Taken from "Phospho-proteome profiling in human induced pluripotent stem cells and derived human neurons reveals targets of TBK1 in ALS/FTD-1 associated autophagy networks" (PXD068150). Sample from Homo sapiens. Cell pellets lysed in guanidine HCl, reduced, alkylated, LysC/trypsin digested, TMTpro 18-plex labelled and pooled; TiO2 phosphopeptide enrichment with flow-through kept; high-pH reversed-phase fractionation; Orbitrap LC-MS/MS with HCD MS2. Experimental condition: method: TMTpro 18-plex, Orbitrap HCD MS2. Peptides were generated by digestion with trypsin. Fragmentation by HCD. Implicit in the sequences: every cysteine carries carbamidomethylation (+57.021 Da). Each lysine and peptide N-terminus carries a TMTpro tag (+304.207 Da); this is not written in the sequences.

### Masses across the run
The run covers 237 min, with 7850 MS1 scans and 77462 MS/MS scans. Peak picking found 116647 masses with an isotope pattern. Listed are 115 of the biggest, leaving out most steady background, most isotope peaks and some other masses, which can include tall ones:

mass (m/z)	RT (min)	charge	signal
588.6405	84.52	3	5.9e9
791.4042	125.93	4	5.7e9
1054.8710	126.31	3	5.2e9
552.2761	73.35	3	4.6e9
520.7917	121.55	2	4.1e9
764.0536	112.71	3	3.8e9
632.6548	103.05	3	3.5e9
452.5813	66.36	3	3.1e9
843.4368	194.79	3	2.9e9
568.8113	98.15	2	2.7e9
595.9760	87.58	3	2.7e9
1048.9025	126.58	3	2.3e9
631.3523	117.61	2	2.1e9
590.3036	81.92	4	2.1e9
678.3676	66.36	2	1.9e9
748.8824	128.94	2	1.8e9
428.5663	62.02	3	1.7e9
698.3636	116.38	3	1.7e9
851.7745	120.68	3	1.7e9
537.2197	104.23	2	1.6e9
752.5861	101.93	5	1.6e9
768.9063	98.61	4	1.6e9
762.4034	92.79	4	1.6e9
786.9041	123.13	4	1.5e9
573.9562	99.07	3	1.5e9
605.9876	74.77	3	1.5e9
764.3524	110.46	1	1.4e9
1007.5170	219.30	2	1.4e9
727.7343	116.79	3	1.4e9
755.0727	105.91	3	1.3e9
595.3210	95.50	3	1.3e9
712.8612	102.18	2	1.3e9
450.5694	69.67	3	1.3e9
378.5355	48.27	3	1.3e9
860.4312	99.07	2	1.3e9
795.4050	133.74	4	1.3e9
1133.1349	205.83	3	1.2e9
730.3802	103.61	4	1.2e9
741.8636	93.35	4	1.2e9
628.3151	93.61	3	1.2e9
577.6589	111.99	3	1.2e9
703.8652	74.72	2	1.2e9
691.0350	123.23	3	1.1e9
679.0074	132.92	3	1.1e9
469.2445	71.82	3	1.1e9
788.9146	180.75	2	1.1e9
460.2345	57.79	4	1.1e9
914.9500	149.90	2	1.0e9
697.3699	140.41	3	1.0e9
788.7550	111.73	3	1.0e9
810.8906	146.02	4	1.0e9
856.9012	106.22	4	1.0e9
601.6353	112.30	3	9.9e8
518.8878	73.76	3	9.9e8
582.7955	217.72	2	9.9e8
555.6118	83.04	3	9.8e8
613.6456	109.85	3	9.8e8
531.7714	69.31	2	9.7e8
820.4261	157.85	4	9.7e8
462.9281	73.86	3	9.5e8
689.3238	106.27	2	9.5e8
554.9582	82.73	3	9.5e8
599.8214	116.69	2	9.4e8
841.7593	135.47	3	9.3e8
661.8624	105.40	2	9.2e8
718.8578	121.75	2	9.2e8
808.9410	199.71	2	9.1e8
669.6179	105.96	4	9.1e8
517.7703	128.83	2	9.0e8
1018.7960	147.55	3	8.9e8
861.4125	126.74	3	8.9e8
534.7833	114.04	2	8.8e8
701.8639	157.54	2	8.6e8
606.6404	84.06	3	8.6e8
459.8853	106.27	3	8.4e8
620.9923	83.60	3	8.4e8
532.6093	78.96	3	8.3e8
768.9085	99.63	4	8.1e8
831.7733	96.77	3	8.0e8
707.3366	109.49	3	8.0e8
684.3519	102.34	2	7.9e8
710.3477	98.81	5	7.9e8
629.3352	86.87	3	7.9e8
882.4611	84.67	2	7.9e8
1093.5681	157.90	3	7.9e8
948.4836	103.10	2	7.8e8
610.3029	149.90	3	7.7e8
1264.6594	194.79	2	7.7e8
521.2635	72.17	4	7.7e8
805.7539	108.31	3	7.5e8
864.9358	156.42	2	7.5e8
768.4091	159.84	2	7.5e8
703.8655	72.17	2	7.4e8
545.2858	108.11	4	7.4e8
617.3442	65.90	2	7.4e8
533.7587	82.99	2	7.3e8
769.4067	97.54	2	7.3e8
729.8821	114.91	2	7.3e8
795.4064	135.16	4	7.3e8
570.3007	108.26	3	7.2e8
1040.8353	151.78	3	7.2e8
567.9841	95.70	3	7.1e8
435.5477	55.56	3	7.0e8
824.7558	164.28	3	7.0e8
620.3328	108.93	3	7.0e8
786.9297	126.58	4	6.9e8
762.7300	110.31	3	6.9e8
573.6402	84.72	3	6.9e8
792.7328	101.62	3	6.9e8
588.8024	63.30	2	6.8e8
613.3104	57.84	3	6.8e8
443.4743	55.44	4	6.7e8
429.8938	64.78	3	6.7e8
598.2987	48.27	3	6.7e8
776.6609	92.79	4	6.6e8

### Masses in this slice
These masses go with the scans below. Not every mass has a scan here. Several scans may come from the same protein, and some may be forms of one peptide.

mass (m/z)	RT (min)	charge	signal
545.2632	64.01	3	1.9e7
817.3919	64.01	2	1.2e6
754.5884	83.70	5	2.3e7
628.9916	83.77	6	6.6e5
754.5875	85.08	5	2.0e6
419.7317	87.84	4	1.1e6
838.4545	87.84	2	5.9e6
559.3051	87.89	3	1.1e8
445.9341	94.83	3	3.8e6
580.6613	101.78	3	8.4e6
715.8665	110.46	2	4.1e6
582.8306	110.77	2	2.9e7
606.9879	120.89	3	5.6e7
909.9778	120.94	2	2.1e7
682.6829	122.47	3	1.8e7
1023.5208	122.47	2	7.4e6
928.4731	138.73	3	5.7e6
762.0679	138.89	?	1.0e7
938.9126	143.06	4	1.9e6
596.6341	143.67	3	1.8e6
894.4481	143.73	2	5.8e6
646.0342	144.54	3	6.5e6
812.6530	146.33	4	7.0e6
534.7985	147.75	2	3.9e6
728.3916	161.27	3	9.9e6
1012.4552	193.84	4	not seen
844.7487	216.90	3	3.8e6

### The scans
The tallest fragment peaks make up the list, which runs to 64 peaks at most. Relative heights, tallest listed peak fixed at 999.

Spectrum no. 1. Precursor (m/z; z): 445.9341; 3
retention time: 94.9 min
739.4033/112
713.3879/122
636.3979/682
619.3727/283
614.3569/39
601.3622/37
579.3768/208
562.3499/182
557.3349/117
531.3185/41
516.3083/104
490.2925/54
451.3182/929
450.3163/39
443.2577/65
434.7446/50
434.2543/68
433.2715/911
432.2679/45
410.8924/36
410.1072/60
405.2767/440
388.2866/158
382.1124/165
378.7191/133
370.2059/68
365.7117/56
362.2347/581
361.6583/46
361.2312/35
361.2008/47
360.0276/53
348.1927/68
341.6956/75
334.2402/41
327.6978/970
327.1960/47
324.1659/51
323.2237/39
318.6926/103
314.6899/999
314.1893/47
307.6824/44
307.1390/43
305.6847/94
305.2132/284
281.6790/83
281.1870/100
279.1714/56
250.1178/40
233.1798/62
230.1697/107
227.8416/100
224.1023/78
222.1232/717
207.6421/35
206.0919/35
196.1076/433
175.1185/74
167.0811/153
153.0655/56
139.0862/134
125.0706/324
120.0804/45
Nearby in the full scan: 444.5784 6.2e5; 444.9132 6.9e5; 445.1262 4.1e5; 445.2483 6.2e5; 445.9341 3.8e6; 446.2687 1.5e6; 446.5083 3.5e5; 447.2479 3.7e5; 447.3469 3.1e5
Peak assignments:
intact tag: 305.21
b3(2+): 307.68
y1: 451.32
b3: 614.36
Peptide: HATSSPK (prob. 0.35); alternatively PPSNGGAK (prob. 0.10)
The evidence is split between these peptides.
From: Adenylate cyclase type 9 (ADCY9, O60503), if the peptide is right

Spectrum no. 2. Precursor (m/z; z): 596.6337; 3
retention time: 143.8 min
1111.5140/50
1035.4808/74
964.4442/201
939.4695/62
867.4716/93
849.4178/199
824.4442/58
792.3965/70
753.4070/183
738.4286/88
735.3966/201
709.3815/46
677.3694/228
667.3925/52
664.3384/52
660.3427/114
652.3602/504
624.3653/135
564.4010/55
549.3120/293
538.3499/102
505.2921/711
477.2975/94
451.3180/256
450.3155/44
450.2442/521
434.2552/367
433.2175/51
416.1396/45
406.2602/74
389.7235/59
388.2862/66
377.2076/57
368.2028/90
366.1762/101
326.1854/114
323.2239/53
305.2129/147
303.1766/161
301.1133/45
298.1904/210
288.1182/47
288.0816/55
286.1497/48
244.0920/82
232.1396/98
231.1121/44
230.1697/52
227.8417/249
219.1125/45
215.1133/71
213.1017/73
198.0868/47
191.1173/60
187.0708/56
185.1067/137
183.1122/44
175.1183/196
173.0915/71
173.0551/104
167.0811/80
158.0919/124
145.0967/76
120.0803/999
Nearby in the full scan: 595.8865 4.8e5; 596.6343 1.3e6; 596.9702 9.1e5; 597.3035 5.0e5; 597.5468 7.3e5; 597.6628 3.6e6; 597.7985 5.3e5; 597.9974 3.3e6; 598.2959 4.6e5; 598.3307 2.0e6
Peak assignments:
imm. F: 120.08
internal TA-28: 145.10
y1-17: 158.09
internal DG: 173.06
internal TA: 173.09
y1: 175.12
internal AD: 187.07
internal AF-28: 191.12
y2-17: 215.11
internal AF: 219.11
y2: 232.14
internal DQ: 244.09
y3-17: 286.15
internal DGD: 288.08
internal TAD: 288.12
internal GDQ: 301.11
y3: 303.18
intact tag: 305.21
a1: 406.26
internal DGDQ: 416.14
y4-17: 433.22
b1: 434.26
y4: 450.24
a2: 477.30
b2: 505.29
y5: 549.31
a3: 624.37
b3: 652.36
y6-17: 660.34
y6: 677.37
b4-18: 735.40
b4: 753.41
y7: 792.40
b5: 824.44
y8: 849.42
b6: 939.47
y9: 964.44
y10: 1035.48
b8: 1111.51
Peptide: EAFTADGDQVFAGR (prob. 0.99)
From: Structural maintenance of chromosomes protein 6 (SMC6, Q96SB8)

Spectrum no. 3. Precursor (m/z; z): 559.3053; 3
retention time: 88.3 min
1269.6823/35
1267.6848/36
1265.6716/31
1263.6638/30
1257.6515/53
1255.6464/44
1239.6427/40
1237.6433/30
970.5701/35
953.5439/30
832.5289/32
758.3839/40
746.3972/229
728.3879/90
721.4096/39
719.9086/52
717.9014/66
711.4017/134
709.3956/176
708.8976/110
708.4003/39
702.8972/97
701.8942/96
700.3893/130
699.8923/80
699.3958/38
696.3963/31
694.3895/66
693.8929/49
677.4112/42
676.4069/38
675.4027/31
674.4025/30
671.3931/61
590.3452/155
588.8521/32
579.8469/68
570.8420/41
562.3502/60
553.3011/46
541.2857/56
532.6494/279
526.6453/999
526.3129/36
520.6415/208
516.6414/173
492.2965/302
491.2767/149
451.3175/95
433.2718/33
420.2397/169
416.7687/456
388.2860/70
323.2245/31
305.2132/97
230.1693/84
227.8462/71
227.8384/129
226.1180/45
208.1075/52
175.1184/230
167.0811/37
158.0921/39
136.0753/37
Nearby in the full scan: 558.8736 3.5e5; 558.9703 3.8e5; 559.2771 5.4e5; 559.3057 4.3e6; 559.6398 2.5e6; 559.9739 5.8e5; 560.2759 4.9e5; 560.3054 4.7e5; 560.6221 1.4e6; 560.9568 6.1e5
Peak assignments:
y1-17: 158.09
y1: 175.12
internal PQ: 226.12
intact tag: 305.21
y4(2+): 416.77
b1: 420.24
b2: 491.28
parent-98(3+): 526.65
parent-18(3+): 553.30
a3: 562.35
y8-98(2+): 579.85
b3: 590.35
b5-98: 746.40
y4: 832.53
y8-17: 1239.64
Peptide: DAVSS(+79.97)PQKR (prob. 0.85); alternatively DAVS(+79.97)SPQKR (prob. 0.10)
Localization is not certain.
From: RNA polymerase II elongation factor ELL2 (ELL2, O00472)

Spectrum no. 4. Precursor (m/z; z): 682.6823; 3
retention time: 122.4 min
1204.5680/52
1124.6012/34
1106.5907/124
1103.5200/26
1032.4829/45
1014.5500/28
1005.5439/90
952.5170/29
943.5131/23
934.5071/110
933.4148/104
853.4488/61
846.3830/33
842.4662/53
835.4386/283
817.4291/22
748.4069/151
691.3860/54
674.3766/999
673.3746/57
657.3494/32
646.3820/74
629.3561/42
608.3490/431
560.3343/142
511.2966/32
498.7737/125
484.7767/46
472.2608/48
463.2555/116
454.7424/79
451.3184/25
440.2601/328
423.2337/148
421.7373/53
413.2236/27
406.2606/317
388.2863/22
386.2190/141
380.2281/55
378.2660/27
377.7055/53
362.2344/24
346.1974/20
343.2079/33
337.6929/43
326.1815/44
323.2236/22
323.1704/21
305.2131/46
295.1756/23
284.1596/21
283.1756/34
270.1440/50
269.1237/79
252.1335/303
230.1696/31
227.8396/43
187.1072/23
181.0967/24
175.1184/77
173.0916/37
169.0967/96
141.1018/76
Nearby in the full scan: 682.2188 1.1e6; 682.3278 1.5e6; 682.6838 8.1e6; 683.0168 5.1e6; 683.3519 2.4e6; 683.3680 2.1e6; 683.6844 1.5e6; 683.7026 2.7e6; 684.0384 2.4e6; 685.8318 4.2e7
Peak assignments:
internal PA-28: 141.10
internal PA: 169.10
internal AT: 173.09
y1: 175.12
internal VS: 187.11
internal PAT-18: 252.13
internal PGN: 269.12
internal PAT: 270.14
intact tag: 305.21
y3-17: 326.18
y3: 343.21
y7-98(2+): 346.20
a1: 378.27
b1: 406.26
y4-17: 423.23
y4: 440.26
y5: 511.30
b3: 560.33
y6: 608.35
a4: 646.38
b4-17: 657.35
b4: 674.38
y7-98: 691.39
y8-98: 748.41
y9-98: 835.44
b6: 842.47
y8: 846.38
y9: 933.41
y10-98: 934.51
b7: 943.51
y11-98: 1005.54
b8: 1014.55
y10: 1032.48
y11: 1103.52
y12-98: 1106.59
y12: 1204.57
Peptide: TPGNPATAVSGT(+79.97)PAPPAR (prob. 0.99)
From: Y-box-binding protein 2 (YBX2, Q9Y2T7)

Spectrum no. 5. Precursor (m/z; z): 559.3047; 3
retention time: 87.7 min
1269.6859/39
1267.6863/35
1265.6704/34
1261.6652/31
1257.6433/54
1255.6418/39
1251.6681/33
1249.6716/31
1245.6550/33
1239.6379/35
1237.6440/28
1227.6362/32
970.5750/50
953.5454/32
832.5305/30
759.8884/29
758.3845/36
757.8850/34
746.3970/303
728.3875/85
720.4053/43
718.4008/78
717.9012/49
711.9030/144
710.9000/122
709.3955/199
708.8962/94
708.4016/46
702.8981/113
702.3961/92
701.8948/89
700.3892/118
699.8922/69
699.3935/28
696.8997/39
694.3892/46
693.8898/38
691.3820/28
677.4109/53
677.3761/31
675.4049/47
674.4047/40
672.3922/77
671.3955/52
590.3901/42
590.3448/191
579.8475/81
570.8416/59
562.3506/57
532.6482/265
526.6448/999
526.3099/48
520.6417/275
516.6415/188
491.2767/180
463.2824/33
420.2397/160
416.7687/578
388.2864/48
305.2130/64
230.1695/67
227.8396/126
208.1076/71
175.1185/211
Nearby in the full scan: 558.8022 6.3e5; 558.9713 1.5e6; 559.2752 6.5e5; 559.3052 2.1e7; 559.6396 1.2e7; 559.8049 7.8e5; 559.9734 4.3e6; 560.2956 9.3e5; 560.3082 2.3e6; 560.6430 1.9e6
The same precursor as scan 3. Shared peaks include scan 3's b1, b2, b3, y1, y4 and y4(2+).
Peak assignments:
y1: 175.12
intact tag: 305.21
y4(2+): 416.77
b1: 420.24
a2: 463.28
b2: 491.28
parent-98(3+): 526.64
a3: 562.35
y8-98(2+): 579.85
b3: 590.34
y2-17: 590.39
b4: 677.38
b5-98: 746.40
y4: 832.53
y8-17: 1239.64
Peptide: DAVSS(+79.97)PQKR (prob. 0.98)
From: RNA polymerase II elongation factor ELL2 (ELL2, O00472)

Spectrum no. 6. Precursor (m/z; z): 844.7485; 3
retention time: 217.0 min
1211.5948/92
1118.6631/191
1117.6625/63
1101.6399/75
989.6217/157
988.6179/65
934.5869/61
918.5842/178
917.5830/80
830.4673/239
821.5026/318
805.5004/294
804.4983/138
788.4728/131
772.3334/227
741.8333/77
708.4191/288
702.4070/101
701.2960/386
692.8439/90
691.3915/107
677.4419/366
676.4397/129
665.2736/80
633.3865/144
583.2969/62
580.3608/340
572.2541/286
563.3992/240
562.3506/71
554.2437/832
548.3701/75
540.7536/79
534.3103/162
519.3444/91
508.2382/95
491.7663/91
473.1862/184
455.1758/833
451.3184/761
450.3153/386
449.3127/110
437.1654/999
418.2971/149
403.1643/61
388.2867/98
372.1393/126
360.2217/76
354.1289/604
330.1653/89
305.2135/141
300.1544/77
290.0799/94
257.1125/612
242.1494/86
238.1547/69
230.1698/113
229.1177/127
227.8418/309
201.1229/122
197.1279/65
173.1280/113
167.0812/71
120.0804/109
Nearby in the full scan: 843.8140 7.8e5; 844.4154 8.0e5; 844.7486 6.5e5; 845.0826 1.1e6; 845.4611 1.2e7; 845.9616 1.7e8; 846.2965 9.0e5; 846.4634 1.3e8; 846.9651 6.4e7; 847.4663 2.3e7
Peak assignments:
intact tag: 305.21
internal LCE: 403.16
b1: 418.30
y1: 451.32
b2: 519.34
y2-18: 562.35
y2: 580.36
b3: 633.39
y3-17: 691.39
b4-98: 702.41
y3: 708.42
y4: 821.50
b5-98: 830.47
y5: 934.59
b8-98: 1211.59
Peptide: LTNS(+79.97)QTS(+79.97)LCEILQEK (prob. 0.55); alternatively LTNS(+79.97)QT(+79.97)SLCEILQEK (prob. 0.25); alternatively LTNSQT(+79.97)S(+79.97)LCEILQEK (prob. 0.15)
Localization is not certain.
From: Adenylate cyclase type 9 (ADCY9, O60503)

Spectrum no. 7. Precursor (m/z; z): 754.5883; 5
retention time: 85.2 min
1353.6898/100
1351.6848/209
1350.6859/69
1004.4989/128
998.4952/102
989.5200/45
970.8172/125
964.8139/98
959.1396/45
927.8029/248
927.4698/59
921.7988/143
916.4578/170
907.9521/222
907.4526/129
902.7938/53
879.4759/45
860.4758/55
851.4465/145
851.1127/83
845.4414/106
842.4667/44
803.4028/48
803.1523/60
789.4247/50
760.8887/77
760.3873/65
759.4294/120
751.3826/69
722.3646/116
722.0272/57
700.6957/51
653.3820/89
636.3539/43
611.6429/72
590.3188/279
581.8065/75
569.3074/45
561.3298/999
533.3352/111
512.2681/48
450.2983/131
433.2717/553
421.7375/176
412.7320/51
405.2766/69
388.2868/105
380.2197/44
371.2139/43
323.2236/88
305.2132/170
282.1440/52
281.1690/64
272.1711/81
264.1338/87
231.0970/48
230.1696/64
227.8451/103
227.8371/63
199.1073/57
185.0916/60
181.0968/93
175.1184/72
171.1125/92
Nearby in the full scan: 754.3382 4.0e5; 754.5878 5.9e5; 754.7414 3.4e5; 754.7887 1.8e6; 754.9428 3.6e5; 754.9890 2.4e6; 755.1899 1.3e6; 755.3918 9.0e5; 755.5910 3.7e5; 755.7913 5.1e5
Peak assignments:
internal PT-28: 171.11
y1: 175.12
internal PT-18: 181.10
internal PS: 185.09
internal PT: 199.11
internal TE: 231.10
y2: 272.17
intact tag: 305.21
a1: 405.28
b1: 433.27
a2: 533.34
b2: 561.33
y10-17(2+): 581.81
y10(2+): 590.32
y5-17: 636.35
y5: 653.38
y14-18(2+): 751.38
b4: 759.43
y14(2+): 760.39
y14(2+) iso1: 760.89
b5-18: 842.47
y21(3+): 851.11
y21(3+) iso1: 851.45
b5: 860.48
y7: 879.48
y17-18(2+): 907.45
y17-17(2+): 907.95
y17(2+): 916.46
y24(3+): 927.47
b6: 989.52
Peptide: QQPTTEGGDGETKPSQGPADGSRPEPQRPR (prob. 0.90)
From: Y-box-binding protein 2 (YBX2, Q9Y2T7)

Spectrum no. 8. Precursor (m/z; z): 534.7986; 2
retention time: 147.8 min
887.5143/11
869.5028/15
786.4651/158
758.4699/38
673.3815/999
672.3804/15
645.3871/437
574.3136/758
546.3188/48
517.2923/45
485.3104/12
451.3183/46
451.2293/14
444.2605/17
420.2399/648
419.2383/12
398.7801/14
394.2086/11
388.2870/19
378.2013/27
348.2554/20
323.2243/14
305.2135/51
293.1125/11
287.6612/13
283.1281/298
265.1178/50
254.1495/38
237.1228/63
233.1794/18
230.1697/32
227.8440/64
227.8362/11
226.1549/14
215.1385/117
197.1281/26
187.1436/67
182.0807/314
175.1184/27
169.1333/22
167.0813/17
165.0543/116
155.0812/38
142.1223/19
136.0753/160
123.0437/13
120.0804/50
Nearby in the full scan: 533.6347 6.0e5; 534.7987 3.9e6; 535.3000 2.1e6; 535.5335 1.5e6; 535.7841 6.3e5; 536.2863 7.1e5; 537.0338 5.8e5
Peak assignments:
imm. Y: 136.08
internal PG: 155.08
y1: 182.08
internal IT-28: 187.14
internal IT-18: 197.13
internal IT: 215.14
internal PGV: 254.15
y2-18: 265.12
y2: 283.13
intact tag: 305.21
y3-18: 378.20
b1: 420.24
b2: 517.29
a3: 546.32
b3: 574.31
a4: 645.39
b4: 673.38
a5: 758.47
b5: 786.47
b6-18: 869.50
b6: 887.51
Peptide: DPGVITY (prob. 0.99)
From: Valine--tRNA ligase (VARS1, P26640)

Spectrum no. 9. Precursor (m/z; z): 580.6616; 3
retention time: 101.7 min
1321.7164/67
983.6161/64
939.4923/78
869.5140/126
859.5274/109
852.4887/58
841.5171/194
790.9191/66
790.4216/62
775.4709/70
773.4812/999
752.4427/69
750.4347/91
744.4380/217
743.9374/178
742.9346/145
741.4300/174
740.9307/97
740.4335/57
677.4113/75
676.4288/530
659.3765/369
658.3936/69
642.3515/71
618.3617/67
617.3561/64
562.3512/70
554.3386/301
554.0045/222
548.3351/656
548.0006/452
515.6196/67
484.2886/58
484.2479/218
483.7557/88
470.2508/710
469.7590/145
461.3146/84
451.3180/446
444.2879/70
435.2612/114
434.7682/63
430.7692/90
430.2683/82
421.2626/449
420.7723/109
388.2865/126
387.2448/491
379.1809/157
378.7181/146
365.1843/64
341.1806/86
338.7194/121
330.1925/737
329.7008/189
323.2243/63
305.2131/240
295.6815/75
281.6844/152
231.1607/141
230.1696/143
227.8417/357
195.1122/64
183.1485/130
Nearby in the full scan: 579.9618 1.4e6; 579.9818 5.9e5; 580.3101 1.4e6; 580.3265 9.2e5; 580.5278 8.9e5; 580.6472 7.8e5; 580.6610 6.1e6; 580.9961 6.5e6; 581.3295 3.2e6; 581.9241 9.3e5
Peak assignments:
intact tag: 305.21
y3(2+): 338.72
y4(2+): 387.24
y1: 451.32
y3: 676.43
y4: 773.48
b5-18: 790.42
Peptide: LSESSASPQPK with an M+1 precursor (prob. 0.55); alternatively LSESSASPPQK with an M+1 precursor (prob. 0.30)
Two adjacent residues could be the other way round.
From: MSL complex subunit 3 (MSL3, Q8N5Y2), if the peptide is right

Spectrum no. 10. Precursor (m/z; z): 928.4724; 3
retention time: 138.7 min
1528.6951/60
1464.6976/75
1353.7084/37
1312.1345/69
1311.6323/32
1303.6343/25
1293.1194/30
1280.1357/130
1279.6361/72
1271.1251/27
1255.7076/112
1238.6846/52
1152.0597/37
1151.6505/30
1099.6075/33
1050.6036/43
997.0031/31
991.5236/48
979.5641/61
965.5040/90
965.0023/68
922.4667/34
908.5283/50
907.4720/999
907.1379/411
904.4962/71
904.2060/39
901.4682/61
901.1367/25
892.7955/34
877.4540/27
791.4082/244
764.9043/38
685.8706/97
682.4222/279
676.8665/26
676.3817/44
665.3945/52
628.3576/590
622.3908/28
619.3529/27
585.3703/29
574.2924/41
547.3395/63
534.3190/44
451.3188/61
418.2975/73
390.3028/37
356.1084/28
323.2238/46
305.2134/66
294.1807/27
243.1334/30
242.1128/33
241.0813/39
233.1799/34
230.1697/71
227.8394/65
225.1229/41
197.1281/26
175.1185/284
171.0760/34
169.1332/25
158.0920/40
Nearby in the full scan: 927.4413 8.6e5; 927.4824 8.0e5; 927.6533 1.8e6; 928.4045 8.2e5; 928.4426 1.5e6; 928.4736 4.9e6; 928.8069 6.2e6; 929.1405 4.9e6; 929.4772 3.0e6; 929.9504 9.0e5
Peak assignments:
y1-17: 158.09
internal PV-28: 169.13
y1: 175.12
internal PV: 197.13
internal PPV: 294.18
intact tag: 305.21
a1: 390.30
b1: 418.30
y10(2+): 534.32
b2: 547.34
y5: 585.37
y12-18(2+): 619.35
y12(2+): 628.36
y6-17: 665.39
b3: 676.38
y13-18(2+): 676.87
y6: 682.42
y13(2+): 685.87
b4: 791.41
b5: 904.50
parent-64(3+): 907.14
parent-64(3+) iso1: 907.47
y8-17: 908.53
parent-18(3+): 922.47
y19-64(2+): 965.00
y19-64(2+) iso1: 965.50
y9-17: 979.56
b6: 991.52
y19(2+): 997.00
y10-17: 1050.60
y11-17: 1151.65
y12-17: 1238.68
y12: 1255.71
y13-17: 1353.71
b11-64: 1464.70
b11: 1528.70
Peptide: LEEDISSSM(+15.99)TN(+0.98)STAASRPPVTLR (prob. 0.99)
From: Poly(rC)-binding protein 2 (PCBP2, Q15366)

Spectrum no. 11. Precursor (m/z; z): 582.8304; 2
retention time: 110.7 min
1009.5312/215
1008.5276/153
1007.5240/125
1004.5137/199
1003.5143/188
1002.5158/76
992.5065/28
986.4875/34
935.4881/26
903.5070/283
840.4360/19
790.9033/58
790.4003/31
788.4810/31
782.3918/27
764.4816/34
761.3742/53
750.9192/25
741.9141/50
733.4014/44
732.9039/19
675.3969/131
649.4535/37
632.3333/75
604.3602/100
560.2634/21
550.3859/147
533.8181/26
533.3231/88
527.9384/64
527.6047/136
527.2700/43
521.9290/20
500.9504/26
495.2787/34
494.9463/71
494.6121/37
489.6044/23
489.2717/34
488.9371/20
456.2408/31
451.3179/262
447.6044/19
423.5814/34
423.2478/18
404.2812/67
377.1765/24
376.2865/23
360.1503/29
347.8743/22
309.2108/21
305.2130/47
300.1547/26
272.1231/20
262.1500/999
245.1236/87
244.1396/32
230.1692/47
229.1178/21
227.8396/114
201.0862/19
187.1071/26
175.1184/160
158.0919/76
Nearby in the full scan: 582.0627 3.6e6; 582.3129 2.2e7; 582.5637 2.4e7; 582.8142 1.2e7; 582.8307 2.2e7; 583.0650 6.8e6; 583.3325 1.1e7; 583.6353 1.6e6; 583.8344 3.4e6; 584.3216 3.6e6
Peak assignments:
y1-17: 158.09
y1: 175.12
internal EA: 201.09
internal LD: 229.12
y2-18: 244.14
y2-17: 245.12
y2: 262.15
internal EAA: 272.12
internal ALD: 300.15
intact tag: 305.21
y3-17: 360.15
a1: 376.29
y3: 377.18
b1: 404.28
b2: 533.32
b3: 604.36
y6: 632.33
b4: 675.40
y7: 761.37
b5: 788.48
b6: 903.51
Peptide: VEAALDSR (prob. 0.99)
From: Small ribosomal subunit protein mS26 (MRPS26, Q9BYN8)

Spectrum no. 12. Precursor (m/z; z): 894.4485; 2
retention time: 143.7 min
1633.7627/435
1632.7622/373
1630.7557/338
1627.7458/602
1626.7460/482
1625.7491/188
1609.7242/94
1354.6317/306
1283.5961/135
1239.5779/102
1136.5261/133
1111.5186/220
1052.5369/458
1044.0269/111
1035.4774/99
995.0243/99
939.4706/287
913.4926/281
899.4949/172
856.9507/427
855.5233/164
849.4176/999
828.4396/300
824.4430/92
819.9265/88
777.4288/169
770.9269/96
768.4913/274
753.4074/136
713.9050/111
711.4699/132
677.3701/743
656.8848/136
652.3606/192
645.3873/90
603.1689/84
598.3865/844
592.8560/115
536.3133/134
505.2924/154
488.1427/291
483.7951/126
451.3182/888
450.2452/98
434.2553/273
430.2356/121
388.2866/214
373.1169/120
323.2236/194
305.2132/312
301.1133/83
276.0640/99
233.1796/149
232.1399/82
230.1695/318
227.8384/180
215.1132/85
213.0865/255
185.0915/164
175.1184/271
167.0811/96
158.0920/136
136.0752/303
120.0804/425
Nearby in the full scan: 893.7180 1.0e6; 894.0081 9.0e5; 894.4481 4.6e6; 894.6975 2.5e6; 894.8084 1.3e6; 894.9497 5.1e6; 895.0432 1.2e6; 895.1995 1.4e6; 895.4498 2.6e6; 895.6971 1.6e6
Same neutral mass as scan 2, in a different charge state and at about the same time. Shared peaks include that scan's b6, b8, y1, y2, y4, y6, y8 and y10.
Peak assignments:
imm. F: 120.08
y1-17: 158.09
y1: 175.12
y2-17: 215.11
y2: 232.14
internal GDQ: 301.11
intact tag: 305.21
b1: 434.26
y4: 450.25
b2: 505.29
b3: 652.36
y6: 677.37
b4: 753.41
b5: 824.44
y8: 849.42
b6: 939.47
y10: 1035.48
b8: 1111.52
y11: 1136.53
b9: 1239.58
y12: 1283.60
y13: 1354.63
Peptide: EAFTADGDQVFAGR (prob. 0.99)
From: Structural maintenance of chromosomes protein 6 (SMC6, Q96SB8)

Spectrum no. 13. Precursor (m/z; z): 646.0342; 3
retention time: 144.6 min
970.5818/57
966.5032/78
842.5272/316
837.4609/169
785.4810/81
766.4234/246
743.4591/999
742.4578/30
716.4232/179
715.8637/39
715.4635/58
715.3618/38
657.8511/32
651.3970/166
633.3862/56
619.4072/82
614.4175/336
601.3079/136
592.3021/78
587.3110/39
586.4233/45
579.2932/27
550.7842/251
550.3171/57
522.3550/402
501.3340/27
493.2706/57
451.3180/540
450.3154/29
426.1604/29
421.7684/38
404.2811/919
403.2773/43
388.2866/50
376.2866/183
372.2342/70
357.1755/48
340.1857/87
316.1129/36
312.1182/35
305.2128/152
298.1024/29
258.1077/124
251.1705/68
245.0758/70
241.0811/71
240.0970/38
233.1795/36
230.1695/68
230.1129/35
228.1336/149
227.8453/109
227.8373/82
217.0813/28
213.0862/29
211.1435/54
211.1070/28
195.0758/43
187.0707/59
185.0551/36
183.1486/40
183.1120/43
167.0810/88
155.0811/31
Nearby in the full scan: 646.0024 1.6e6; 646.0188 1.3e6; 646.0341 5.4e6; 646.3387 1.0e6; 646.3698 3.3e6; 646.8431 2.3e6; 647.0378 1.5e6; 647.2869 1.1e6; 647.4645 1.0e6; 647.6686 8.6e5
Peak assignments:
internal PL-28: 183.15
internal AD: 187.07
internal PL: 211.14
internal DE-28: 217.08
internal VQ: 228.13
internal QE-28: 230.11
internal QE-18: 240.10
internal DE: 245.08
internal QE: 258.11
internal EAD-18: 298.10
intact tag: 305.21
internal EAD: 316.11
internal PLE: 340.19
internal EVQ: 357.18
a1: 376.29
b1: 404.28
y1: 451.32
b2: 501.33
y2: 522.36
a3: 586.42
b3: 614.42
y3-18: 633.39
y3: 651.40
a4: 715.46
b4: 743.46
y4: 766.42
y5: 837.46
b5: 842.53
y6: 966.50
b6: 970.58
Peptide: VPLEVQEADEAK (prob. 0.99)
From: Valine--tRNA ligase (VARS1, P26640)

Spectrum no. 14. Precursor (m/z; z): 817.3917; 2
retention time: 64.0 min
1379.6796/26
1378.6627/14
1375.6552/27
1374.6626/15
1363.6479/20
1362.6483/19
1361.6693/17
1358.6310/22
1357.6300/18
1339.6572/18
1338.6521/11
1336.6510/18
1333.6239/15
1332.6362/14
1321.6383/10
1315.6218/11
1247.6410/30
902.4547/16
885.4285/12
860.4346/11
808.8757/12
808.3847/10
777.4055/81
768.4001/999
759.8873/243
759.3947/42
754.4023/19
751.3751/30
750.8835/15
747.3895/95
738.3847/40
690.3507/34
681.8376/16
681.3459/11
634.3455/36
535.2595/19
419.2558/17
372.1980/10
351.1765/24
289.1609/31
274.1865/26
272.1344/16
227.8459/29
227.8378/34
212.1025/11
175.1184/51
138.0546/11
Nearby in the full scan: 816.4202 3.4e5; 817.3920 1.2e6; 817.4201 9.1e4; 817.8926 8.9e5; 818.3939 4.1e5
Peak assignments:
y1: 175.12
internal PN: 212.10
y2-17: 272.13
y2: 289.16
y3-98: 372.20
b1: 419.26
y4-98: 535.26
b3: 634.35
b9-98(2+): 681.35
parent-98(2+): 768.40
parent-18(2+): 808.38
parent-17(2+): 808.88
y7-98: 902.45
b8-98: 1247.64
b9-98: 1361.67
Peptide: NSQPNRYT(+79.97)NR (prob. 0.99)
From: Cyclin-dependent kinase 9 (CDK9, P50750)

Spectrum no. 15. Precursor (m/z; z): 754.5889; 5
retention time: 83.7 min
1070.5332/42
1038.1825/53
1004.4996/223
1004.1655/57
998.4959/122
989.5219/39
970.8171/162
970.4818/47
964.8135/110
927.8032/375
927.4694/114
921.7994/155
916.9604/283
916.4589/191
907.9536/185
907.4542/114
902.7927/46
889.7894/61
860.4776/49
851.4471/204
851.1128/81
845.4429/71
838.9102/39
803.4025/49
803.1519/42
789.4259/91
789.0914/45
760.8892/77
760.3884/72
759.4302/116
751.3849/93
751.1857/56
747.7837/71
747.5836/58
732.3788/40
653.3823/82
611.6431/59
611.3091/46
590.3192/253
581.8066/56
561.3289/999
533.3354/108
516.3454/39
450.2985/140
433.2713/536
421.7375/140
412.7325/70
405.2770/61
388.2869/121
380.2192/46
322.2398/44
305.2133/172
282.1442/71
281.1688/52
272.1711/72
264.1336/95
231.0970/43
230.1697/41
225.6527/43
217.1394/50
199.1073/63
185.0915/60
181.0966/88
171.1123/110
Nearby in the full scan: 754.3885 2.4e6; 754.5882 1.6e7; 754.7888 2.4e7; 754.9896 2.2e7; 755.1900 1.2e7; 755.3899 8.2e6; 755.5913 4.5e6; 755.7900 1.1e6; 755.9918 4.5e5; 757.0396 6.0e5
Same precursor as scan 7, but 2 min earlier. Recurring here: that scan's b6, y2, y5, y10(2+), y14(2+), y17(2+), y21(3+) and y24(3+).
Peak assignments:
internal PT-28: 171.11
internal PT-18: 181.10
internal PS: 185.09
internal PT: 199.11
internal TE: 231.10
y2: 272.17
intact tag: 305.21
a1: 405.28
b1: 433.27
a2: 533.34
b2: 561.33
y10-17(2+): 581.81
y10(2+): 590.32
y17(3+): 611.31
y17(3+) iso1: 611.64
y5: 653.38
parent-17(5+): 751.19
y14-18(2+): 751.38
b4: 759.43
y14(2+): 760.39
y14(2+) iso1: 760.89
y19(3+): 789.09
y19(3+) iso1: 789.43
y21(3+): 851.11
y21(3+) iso1: 851.45
b5: 860.48
y17-18(2+): 907.45
y17-17(2+): 907.95
y17(2+): 916.46
y17(2+) iso1: 916.96
y24(3+): 927.47
y25(3+): 970.48
b6: 989.52
y26(3+): 1004.17
Peptide: QQPTTEGGDGETKPSQGPADGSRPEPQRPR (prob. 0.90)
From: Y-box-binding protein 2 (YBX2, Q9Y2T7)

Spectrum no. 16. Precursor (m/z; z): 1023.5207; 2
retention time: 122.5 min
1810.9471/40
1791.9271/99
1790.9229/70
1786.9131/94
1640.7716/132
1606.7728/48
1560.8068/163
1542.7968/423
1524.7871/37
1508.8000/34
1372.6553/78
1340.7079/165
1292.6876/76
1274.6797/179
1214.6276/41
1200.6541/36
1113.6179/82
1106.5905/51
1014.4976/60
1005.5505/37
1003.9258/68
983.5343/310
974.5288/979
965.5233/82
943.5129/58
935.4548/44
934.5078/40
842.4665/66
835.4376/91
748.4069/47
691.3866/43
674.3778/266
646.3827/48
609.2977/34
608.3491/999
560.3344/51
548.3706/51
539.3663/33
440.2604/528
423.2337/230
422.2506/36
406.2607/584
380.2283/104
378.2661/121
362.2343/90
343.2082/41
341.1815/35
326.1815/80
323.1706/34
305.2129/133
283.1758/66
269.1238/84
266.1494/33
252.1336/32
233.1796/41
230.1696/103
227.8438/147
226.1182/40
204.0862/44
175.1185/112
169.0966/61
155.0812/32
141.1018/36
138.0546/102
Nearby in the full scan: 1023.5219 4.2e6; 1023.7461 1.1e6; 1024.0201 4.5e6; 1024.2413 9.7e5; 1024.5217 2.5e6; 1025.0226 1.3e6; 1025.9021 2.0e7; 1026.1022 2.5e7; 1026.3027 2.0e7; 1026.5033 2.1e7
The same neutral mass as scan 4, at another charge and at about the same time. Recurring here: scan 4's b3, b4, b6, b7, y1, y3, y4 and y6.
Peak assignments:
internal PA-28: 141.10
internal PG: 155.08
internal PA: 169.10
y1: 175.12
internal PAP: 266.15
internal PGN: 269.12
intact tag: 305.21
y3-17: 326.18
internal PATA: 341.18
y3: 343.21
a1: 378.27
b1: 406.26
y4-18: 422.25
y4-17: 423.23
y4: 440.26
b3: 560.33
y6: 608.35
a4: 646.38
b4: 674.38
y7-98: 691.39
y8-98: 748.41
y9-98: 835.44
b6: 842.47
y10-98: 934.51
b7: 943.51
parent-98(2+): 974.53
y11-98: 1005.55
y12-98: 1106.59
b9: 1113.62
b10: 1200.65
y14-98: 1274.68
b12-98: 1340.71
y14: 1372.66
b14-98: 1508.80
y17-98: 1542.80
b14: 1606.77
y17: 1640.77
Peptide: TPGNPATAVSGT(+79.97)PAPPAR (prob. 0.99)
From: Y-box-binding protein 2 (YBX2, Q9Y2T7)

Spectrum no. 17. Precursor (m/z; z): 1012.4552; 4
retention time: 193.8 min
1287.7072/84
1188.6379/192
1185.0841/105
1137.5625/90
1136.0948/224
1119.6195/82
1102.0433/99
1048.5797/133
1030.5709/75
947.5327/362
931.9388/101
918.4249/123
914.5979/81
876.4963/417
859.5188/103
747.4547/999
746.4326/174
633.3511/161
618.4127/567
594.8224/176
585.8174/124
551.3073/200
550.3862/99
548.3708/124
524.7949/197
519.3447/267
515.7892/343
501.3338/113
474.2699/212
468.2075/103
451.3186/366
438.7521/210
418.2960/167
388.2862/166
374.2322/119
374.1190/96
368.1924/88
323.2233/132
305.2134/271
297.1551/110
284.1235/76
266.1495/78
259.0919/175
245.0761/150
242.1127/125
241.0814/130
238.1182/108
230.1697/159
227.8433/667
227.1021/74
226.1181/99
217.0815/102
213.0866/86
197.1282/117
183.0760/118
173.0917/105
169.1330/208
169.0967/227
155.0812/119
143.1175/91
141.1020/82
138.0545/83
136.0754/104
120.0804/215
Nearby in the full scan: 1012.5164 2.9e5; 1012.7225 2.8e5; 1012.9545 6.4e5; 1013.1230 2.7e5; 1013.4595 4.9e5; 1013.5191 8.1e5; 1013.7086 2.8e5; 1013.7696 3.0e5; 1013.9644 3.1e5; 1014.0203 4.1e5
Peak assignments:
intact tag: 305.21
internal DEE: 374.12
b1: 418.30
b2-18: 501.33
b2: 519.34
b3: 618.41
b4: 747.45
b5: 876.50
b6: 947.53
b7-18: 1030.57
b7: 1048.58
b8: 1119.62
b9-98: 1188.64
b10-98: 1287.71
Peptide: LTVEEATAS(+79.97)VSEGGGLQGISM(+15.99)KDSDEEDEEDD (prob. 0.80)
From: Calcium-dependent secretion activator 1 (CADPS, Q9ULU8), if the peptide is right

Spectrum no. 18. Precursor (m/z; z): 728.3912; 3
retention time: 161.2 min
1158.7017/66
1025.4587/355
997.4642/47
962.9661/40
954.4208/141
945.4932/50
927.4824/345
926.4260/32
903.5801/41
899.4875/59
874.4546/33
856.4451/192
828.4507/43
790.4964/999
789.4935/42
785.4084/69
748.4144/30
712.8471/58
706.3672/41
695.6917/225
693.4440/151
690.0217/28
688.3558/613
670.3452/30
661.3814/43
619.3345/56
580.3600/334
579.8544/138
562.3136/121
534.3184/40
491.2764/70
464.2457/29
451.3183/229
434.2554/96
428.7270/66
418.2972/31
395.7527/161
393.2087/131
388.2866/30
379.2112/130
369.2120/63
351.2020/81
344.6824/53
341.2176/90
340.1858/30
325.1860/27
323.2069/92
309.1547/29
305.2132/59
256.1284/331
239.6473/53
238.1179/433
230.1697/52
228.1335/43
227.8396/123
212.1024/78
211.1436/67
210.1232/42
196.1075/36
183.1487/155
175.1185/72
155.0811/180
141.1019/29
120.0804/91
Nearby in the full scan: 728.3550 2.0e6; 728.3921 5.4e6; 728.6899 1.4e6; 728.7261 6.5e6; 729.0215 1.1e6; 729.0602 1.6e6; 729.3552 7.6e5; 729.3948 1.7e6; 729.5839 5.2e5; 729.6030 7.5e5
Peak assignments:
internal PG: 155.08
internal LP-28: 183.15
internal LP: 211.14
internal PGT-18: 238.12
internal PGT: 256.13
intact tag: 305.21
internal PLE: 340.19
internal PGTL: 369.21
y4(2+): 395.75
b1: 434.26
y1: 451.32
b2: 491.28
a3: 534.32
b3: 562.31
y8(2+): 579.85
y2: 580.36
b4: 619.33
b5-98: 688.36
y3: 693.44
b6-98: 785.41
y4: 790.50
b7-98: 856.45
y5: 903.58
a7: 926.43
b8-98: 927.48
b7: 954.42
a8: 997.46
b8: 1025.46
y8: 1158.70
Peptide: EGAGS(+79.97)PAAPGTLPLEK (prob. 0.99)
From: Transcription factor SOX-15 (SOX15, O60248)

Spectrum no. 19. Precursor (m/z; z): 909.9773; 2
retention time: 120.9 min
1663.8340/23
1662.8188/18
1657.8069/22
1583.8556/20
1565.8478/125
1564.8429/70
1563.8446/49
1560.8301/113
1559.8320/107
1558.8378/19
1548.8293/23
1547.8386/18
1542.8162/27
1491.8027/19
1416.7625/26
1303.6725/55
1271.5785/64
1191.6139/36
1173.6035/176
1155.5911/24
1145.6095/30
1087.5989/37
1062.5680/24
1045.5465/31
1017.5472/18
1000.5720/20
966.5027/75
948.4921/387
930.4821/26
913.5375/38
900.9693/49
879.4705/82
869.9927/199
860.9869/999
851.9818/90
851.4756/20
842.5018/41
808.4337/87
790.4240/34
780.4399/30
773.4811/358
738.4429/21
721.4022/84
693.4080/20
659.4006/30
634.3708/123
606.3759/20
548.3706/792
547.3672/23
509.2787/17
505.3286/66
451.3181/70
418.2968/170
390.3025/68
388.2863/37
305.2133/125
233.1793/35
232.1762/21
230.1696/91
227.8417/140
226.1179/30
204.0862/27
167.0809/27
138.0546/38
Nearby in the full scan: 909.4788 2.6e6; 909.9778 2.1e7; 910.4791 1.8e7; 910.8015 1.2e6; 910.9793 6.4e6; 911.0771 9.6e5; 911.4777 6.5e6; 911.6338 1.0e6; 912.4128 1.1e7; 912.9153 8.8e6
Peak assignments:
internal PQ: 226.12
intact tag: 305.21
a1: 390.30
b1: 418.30
y1: 451.32
b2: 505.33
y2: 548.37
a3: 606.38
b3: 634.37
y3-17: 659.40
a4: 693.41
b4: 721.40
y4: 773.48
a5: 780.44
b5-18: 790.42
b5: 808.43
y5-98: 842.50
a6: 851.48
parent-98(2+): 860.99
b6: 879.47
parent-18(2+): 900.97
y6-98: 913.54
b7-98: 948.49
y7-98: 1000.57
b8-98: 1045.55
y8-98: 1087.60
b9-98: 1173.60
b9: 1271.58
y10-98: 1303.67
Peptide: LSESSAS(+79.97)PQPK (prob. 0.99)
From: MSL complex subunit 3 (MSL3, Q8N5Y2)

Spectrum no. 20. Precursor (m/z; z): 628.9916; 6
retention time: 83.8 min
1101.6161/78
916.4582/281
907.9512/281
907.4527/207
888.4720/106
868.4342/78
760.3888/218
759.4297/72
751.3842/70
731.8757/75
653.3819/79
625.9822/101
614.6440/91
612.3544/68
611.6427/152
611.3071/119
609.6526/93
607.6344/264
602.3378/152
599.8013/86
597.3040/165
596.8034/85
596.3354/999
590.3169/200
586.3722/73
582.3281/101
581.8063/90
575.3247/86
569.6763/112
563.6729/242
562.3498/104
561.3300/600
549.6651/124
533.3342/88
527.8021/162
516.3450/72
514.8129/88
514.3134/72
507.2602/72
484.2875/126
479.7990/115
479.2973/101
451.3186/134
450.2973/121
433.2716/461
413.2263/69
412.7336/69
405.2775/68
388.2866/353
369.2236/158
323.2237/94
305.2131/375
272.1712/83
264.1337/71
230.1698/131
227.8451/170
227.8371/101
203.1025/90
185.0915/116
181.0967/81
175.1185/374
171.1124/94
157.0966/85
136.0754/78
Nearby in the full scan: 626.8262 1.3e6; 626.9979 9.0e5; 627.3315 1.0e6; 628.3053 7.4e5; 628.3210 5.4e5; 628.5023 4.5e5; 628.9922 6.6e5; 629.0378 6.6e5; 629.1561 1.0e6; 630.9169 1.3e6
Same neutral mass as scan 7, in a different charge state. Recurring here: scan 7's b2, b4, y1, y2, y5, y10(2+), y14(2+) and y17(2+).
Peak assignments:
y1: 175.12
y2: 272.17
intact tag: 305.21
a1: 405.28
b1: 433.27
y14(3+): 507.26
a2: 533.33
b2: 561.33
y10-17(2+): 581.81
y10(2+): 590.32
y17(3+): 611.31
y17(3+) iso1: 611.64
parent-18(6+): 625.98
y5: 653.38
y13(2+): 731.88
y14-18(2+): 751.38
b4: 759.43
y14(2+): 760.39
y17-18(2+): 907.45
y17-17(2+): 907.95
y17(2+): 916.46
Peptide: QQPTTEGGDGETKPSQGPADGSRPEPQRPR (prob. 0.90)
From: Y-box-binding protein 2 (YBX2, Q9Y2T7)

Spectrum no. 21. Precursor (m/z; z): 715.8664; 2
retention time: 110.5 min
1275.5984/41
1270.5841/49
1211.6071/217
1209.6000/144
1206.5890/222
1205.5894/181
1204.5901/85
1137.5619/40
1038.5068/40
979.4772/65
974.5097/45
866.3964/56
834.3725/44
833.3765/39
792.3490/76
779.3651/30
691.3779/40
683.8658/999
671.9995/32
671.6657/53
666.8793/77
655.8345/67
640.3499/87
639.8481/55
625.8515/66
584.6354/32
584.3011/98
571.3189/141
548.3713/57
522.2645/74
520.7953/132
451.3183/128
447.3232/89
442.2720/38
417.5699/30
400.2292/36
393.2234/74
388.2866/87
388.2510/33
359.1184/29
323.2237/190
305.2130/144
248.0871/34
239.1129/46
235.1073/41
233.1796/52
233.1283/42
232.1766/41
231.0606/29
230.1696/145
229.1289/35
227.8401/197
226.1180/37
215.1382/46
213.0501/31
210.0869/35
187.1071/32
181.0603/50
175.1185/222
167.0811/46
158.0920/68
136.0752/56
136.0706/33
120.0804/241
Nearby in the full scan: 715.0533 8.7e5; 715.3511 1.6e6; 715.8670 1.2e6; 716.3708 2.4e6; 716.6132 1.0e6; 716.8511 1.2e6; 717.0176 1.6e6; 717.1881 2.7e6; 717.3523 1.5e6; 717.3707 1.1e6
Peak assignments:
imm. F: 120.08
y1-17: 158.09
y1: 175.12
y2-17: 229.13
intact tag: 305.21
y3: 393.22
y4: 522.26
parent-64(2+): 683.87
y6: 779.37
y7: 866.40
b6-64: 974.51
y8: 979.48
b6: 1038.51
Peptide: M(+15.99)ISQEEFAR (prob. 0.99)
From: Lysophospholipid acyltransferase LPCAT4 (LPCAT4, Q643R3)

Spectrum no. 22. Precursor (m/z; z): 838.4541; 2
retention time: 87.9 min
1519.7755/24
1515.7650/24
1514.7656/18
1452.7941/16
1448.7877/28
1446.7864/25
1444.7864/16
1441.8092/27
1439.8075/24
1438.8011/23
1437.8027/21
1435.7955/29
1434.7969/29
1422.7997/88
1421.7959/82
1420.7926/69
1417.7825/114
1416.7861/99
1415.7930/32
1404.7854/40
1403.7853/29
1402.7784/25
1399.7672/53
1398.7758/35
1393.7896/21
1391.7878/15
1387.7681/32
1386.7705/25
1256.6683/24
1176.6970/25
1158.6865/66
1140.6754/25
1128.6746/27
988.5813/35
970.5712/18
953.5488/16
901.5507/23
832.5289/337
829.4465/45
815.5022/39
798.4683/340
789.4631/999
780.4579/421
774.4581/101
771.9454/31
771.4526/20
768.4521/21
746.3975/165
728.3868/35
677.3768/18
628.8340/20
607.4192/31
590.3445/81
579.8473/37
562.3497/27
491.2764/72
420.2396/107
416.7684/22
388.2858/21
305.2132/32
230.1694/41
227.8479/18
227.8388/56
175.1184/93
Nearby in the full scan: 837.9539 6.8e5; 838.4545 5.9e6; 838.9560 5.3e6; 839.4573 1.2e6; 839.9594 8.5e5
Same neutral mass as scan 3, at another charge and at about the same time. Recurring here: scan 3's b1, b2, b3, y1, y4 and y4(2+).
Peak assignments:
y1: 175.12
intact tag: 305.21
y4(2+): 416.77
b1: 420.24
b2: 491.28
a3: 562.35
y8-98(2+): 579.85
b3: 590.34
y2: 607.42
y8(2+): 628.83
b4: 677.38
b5-98: 746.40
parent-98(2+): 789.46
y4-17: 815.50
parent-18(2+): 829.45
y4: 832.53
y5-98: 901.55
y6-98: 988.58
y8-98: 1158.69
y8: 1256.67
Peptide: DAVSS(+79.97)PQKR (prob. 0.99)
From: RNA polymerase II elongation factor ELL2 (ELL2, O00472)

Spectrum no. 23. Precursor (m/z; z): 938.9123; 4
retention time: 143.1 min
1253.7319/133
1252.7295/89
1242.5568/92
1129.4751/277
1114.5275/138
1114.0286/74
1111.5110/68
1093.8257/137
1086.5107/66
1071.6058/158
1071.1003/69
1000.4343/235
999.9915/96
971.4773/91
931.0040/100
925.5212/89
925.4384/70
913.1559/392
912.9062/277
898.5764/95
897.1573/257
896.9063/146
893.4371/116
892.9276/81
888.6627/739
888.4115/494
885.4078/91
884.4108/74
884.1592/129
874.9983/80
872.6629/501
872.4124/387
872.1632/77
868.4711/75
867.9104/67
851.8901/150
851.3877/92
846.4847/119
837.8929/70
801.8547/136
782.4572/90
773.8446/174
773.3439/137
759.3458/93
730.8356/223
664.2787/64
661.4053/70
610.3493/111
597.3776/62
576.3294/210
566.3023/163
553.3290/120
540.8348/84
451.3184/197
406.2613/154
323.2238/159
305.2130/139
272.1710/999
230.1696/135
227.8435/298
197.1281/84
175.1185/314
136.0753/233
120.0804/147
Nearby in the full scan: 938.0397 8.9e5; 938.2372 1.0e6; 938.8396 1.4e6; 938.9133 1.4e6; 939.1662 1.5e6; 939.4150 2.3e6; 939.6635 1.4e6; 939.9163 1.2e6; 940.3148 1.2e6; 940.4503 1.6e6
Peak assignments: none
Peptide: unknown

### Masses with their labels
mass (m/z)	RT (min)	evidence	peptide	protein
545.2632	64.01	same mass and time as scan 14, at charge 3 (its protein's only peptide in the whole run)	NSQPNRYT(+79.97)NR	CDK9 (rests on one peptide)
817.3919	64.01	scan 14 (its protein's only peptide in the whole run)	NSQPNRYT(+79.97)NR	CDK9 (rests on one peptide)
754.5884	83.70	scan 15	QQPTTEGGDGETKPSQGPADGSRPEPQRPR	YBX2
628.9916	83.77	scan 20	QQPTTEGGDGETKPSQGPADGSRPEPQRPR	YBX2
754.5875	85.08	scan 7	QQPTTEGGDGETKPSQGPADGSRPEPQRPR	YBX2
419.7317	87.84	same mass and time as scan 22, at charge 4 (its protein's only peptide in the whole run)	DAVSS(+79.97)PQKR	ELL2 (rests on one peptide)
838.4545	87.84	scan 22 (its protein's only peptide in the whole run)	DAVSS(+79.97)PQKR	ELL2 (rests on one peptide)
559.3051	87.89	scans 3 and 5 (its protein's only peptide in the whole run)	DAVSS(+79.97)PQKR	ELL2 (rests on one peptide)
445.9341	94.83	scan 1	HATSSPK (only a guess)	ADCY9, if the peptide is right
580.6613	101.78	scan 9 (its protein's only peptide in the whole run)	LSESSASPQPK with an M+1 precursor (uncertain)	MSL3, if the peptide is right (rests on one peptide)
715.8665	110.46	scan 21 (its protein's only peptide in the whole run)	M(+15.99)ISQEEFAR	LPCAT4 (rests on one peptide)
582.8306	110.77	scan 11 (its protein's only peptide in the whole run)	VEAALDSR	MRPS26 (rests on one peptide)
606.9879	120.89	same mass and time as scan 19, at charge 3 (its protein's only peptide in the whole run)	LSESSAS(+79.97)PQPK	MSL3 (rests on one peptide)
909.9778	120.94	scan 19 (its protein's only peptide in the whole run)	LSESSAS(+79.97)PQPK	MSL3 (rests on one peptide)
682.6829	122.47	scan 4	TPGNPATAVSGT(+79.97)PAPPAR	YBX2
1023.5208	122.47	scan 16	TPGNPATAVSGT(+79.97)PAPPAR	YBX2
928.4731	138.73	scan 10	LEEDISSSM(+15.99)TN(+0.98)STAASRPPVTLR	PCBP2
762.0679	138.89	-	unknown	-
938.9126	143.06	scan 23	unknown	-
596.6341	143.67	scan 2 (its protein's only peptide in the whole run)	EAFTADGDQVFAGR	SMC6 (rests on one peptide)
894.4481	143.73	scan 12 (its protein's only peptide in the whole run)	EAFTADGDQVFAGR	SMC6 (rests on one peptide)
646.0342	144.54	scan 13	VPLEVQEADEAK	VARS1
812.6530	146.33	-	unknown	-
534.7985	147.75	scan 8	DPGVITY	VARS1
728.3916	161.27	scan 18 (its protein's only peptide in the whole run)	EGAGS(+79.97)PAAPGTLPLEK	SOX15 (rests on one peptide)
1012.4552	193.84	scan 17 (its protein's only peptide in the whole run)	LTVEEATAS(+79.97)VSEGGGLQGISM(+15.99)KDSDEEDEEDD (uncertain)	CADPS, if the peptide is right (rests on one peptide)
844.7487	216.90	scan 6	LTNS(+79.97)QTS(+79.97)LCEILQEK (site uncertain)	ADCY9

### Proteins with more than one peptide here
- Scans 4, 7, 15, 16 and 20: 2 peptides of Y-box-binding protein 2 (YBX2, Q9Y2T7). These scans cover residues 65-82 and 291-320 of its 364 residues.
- Scans 8 and 13: 2 peptides of Valine--tRNA ligase (VARS1, P26640). These scans cover residues 274-280 and 1231-1242 of its 1264 residues.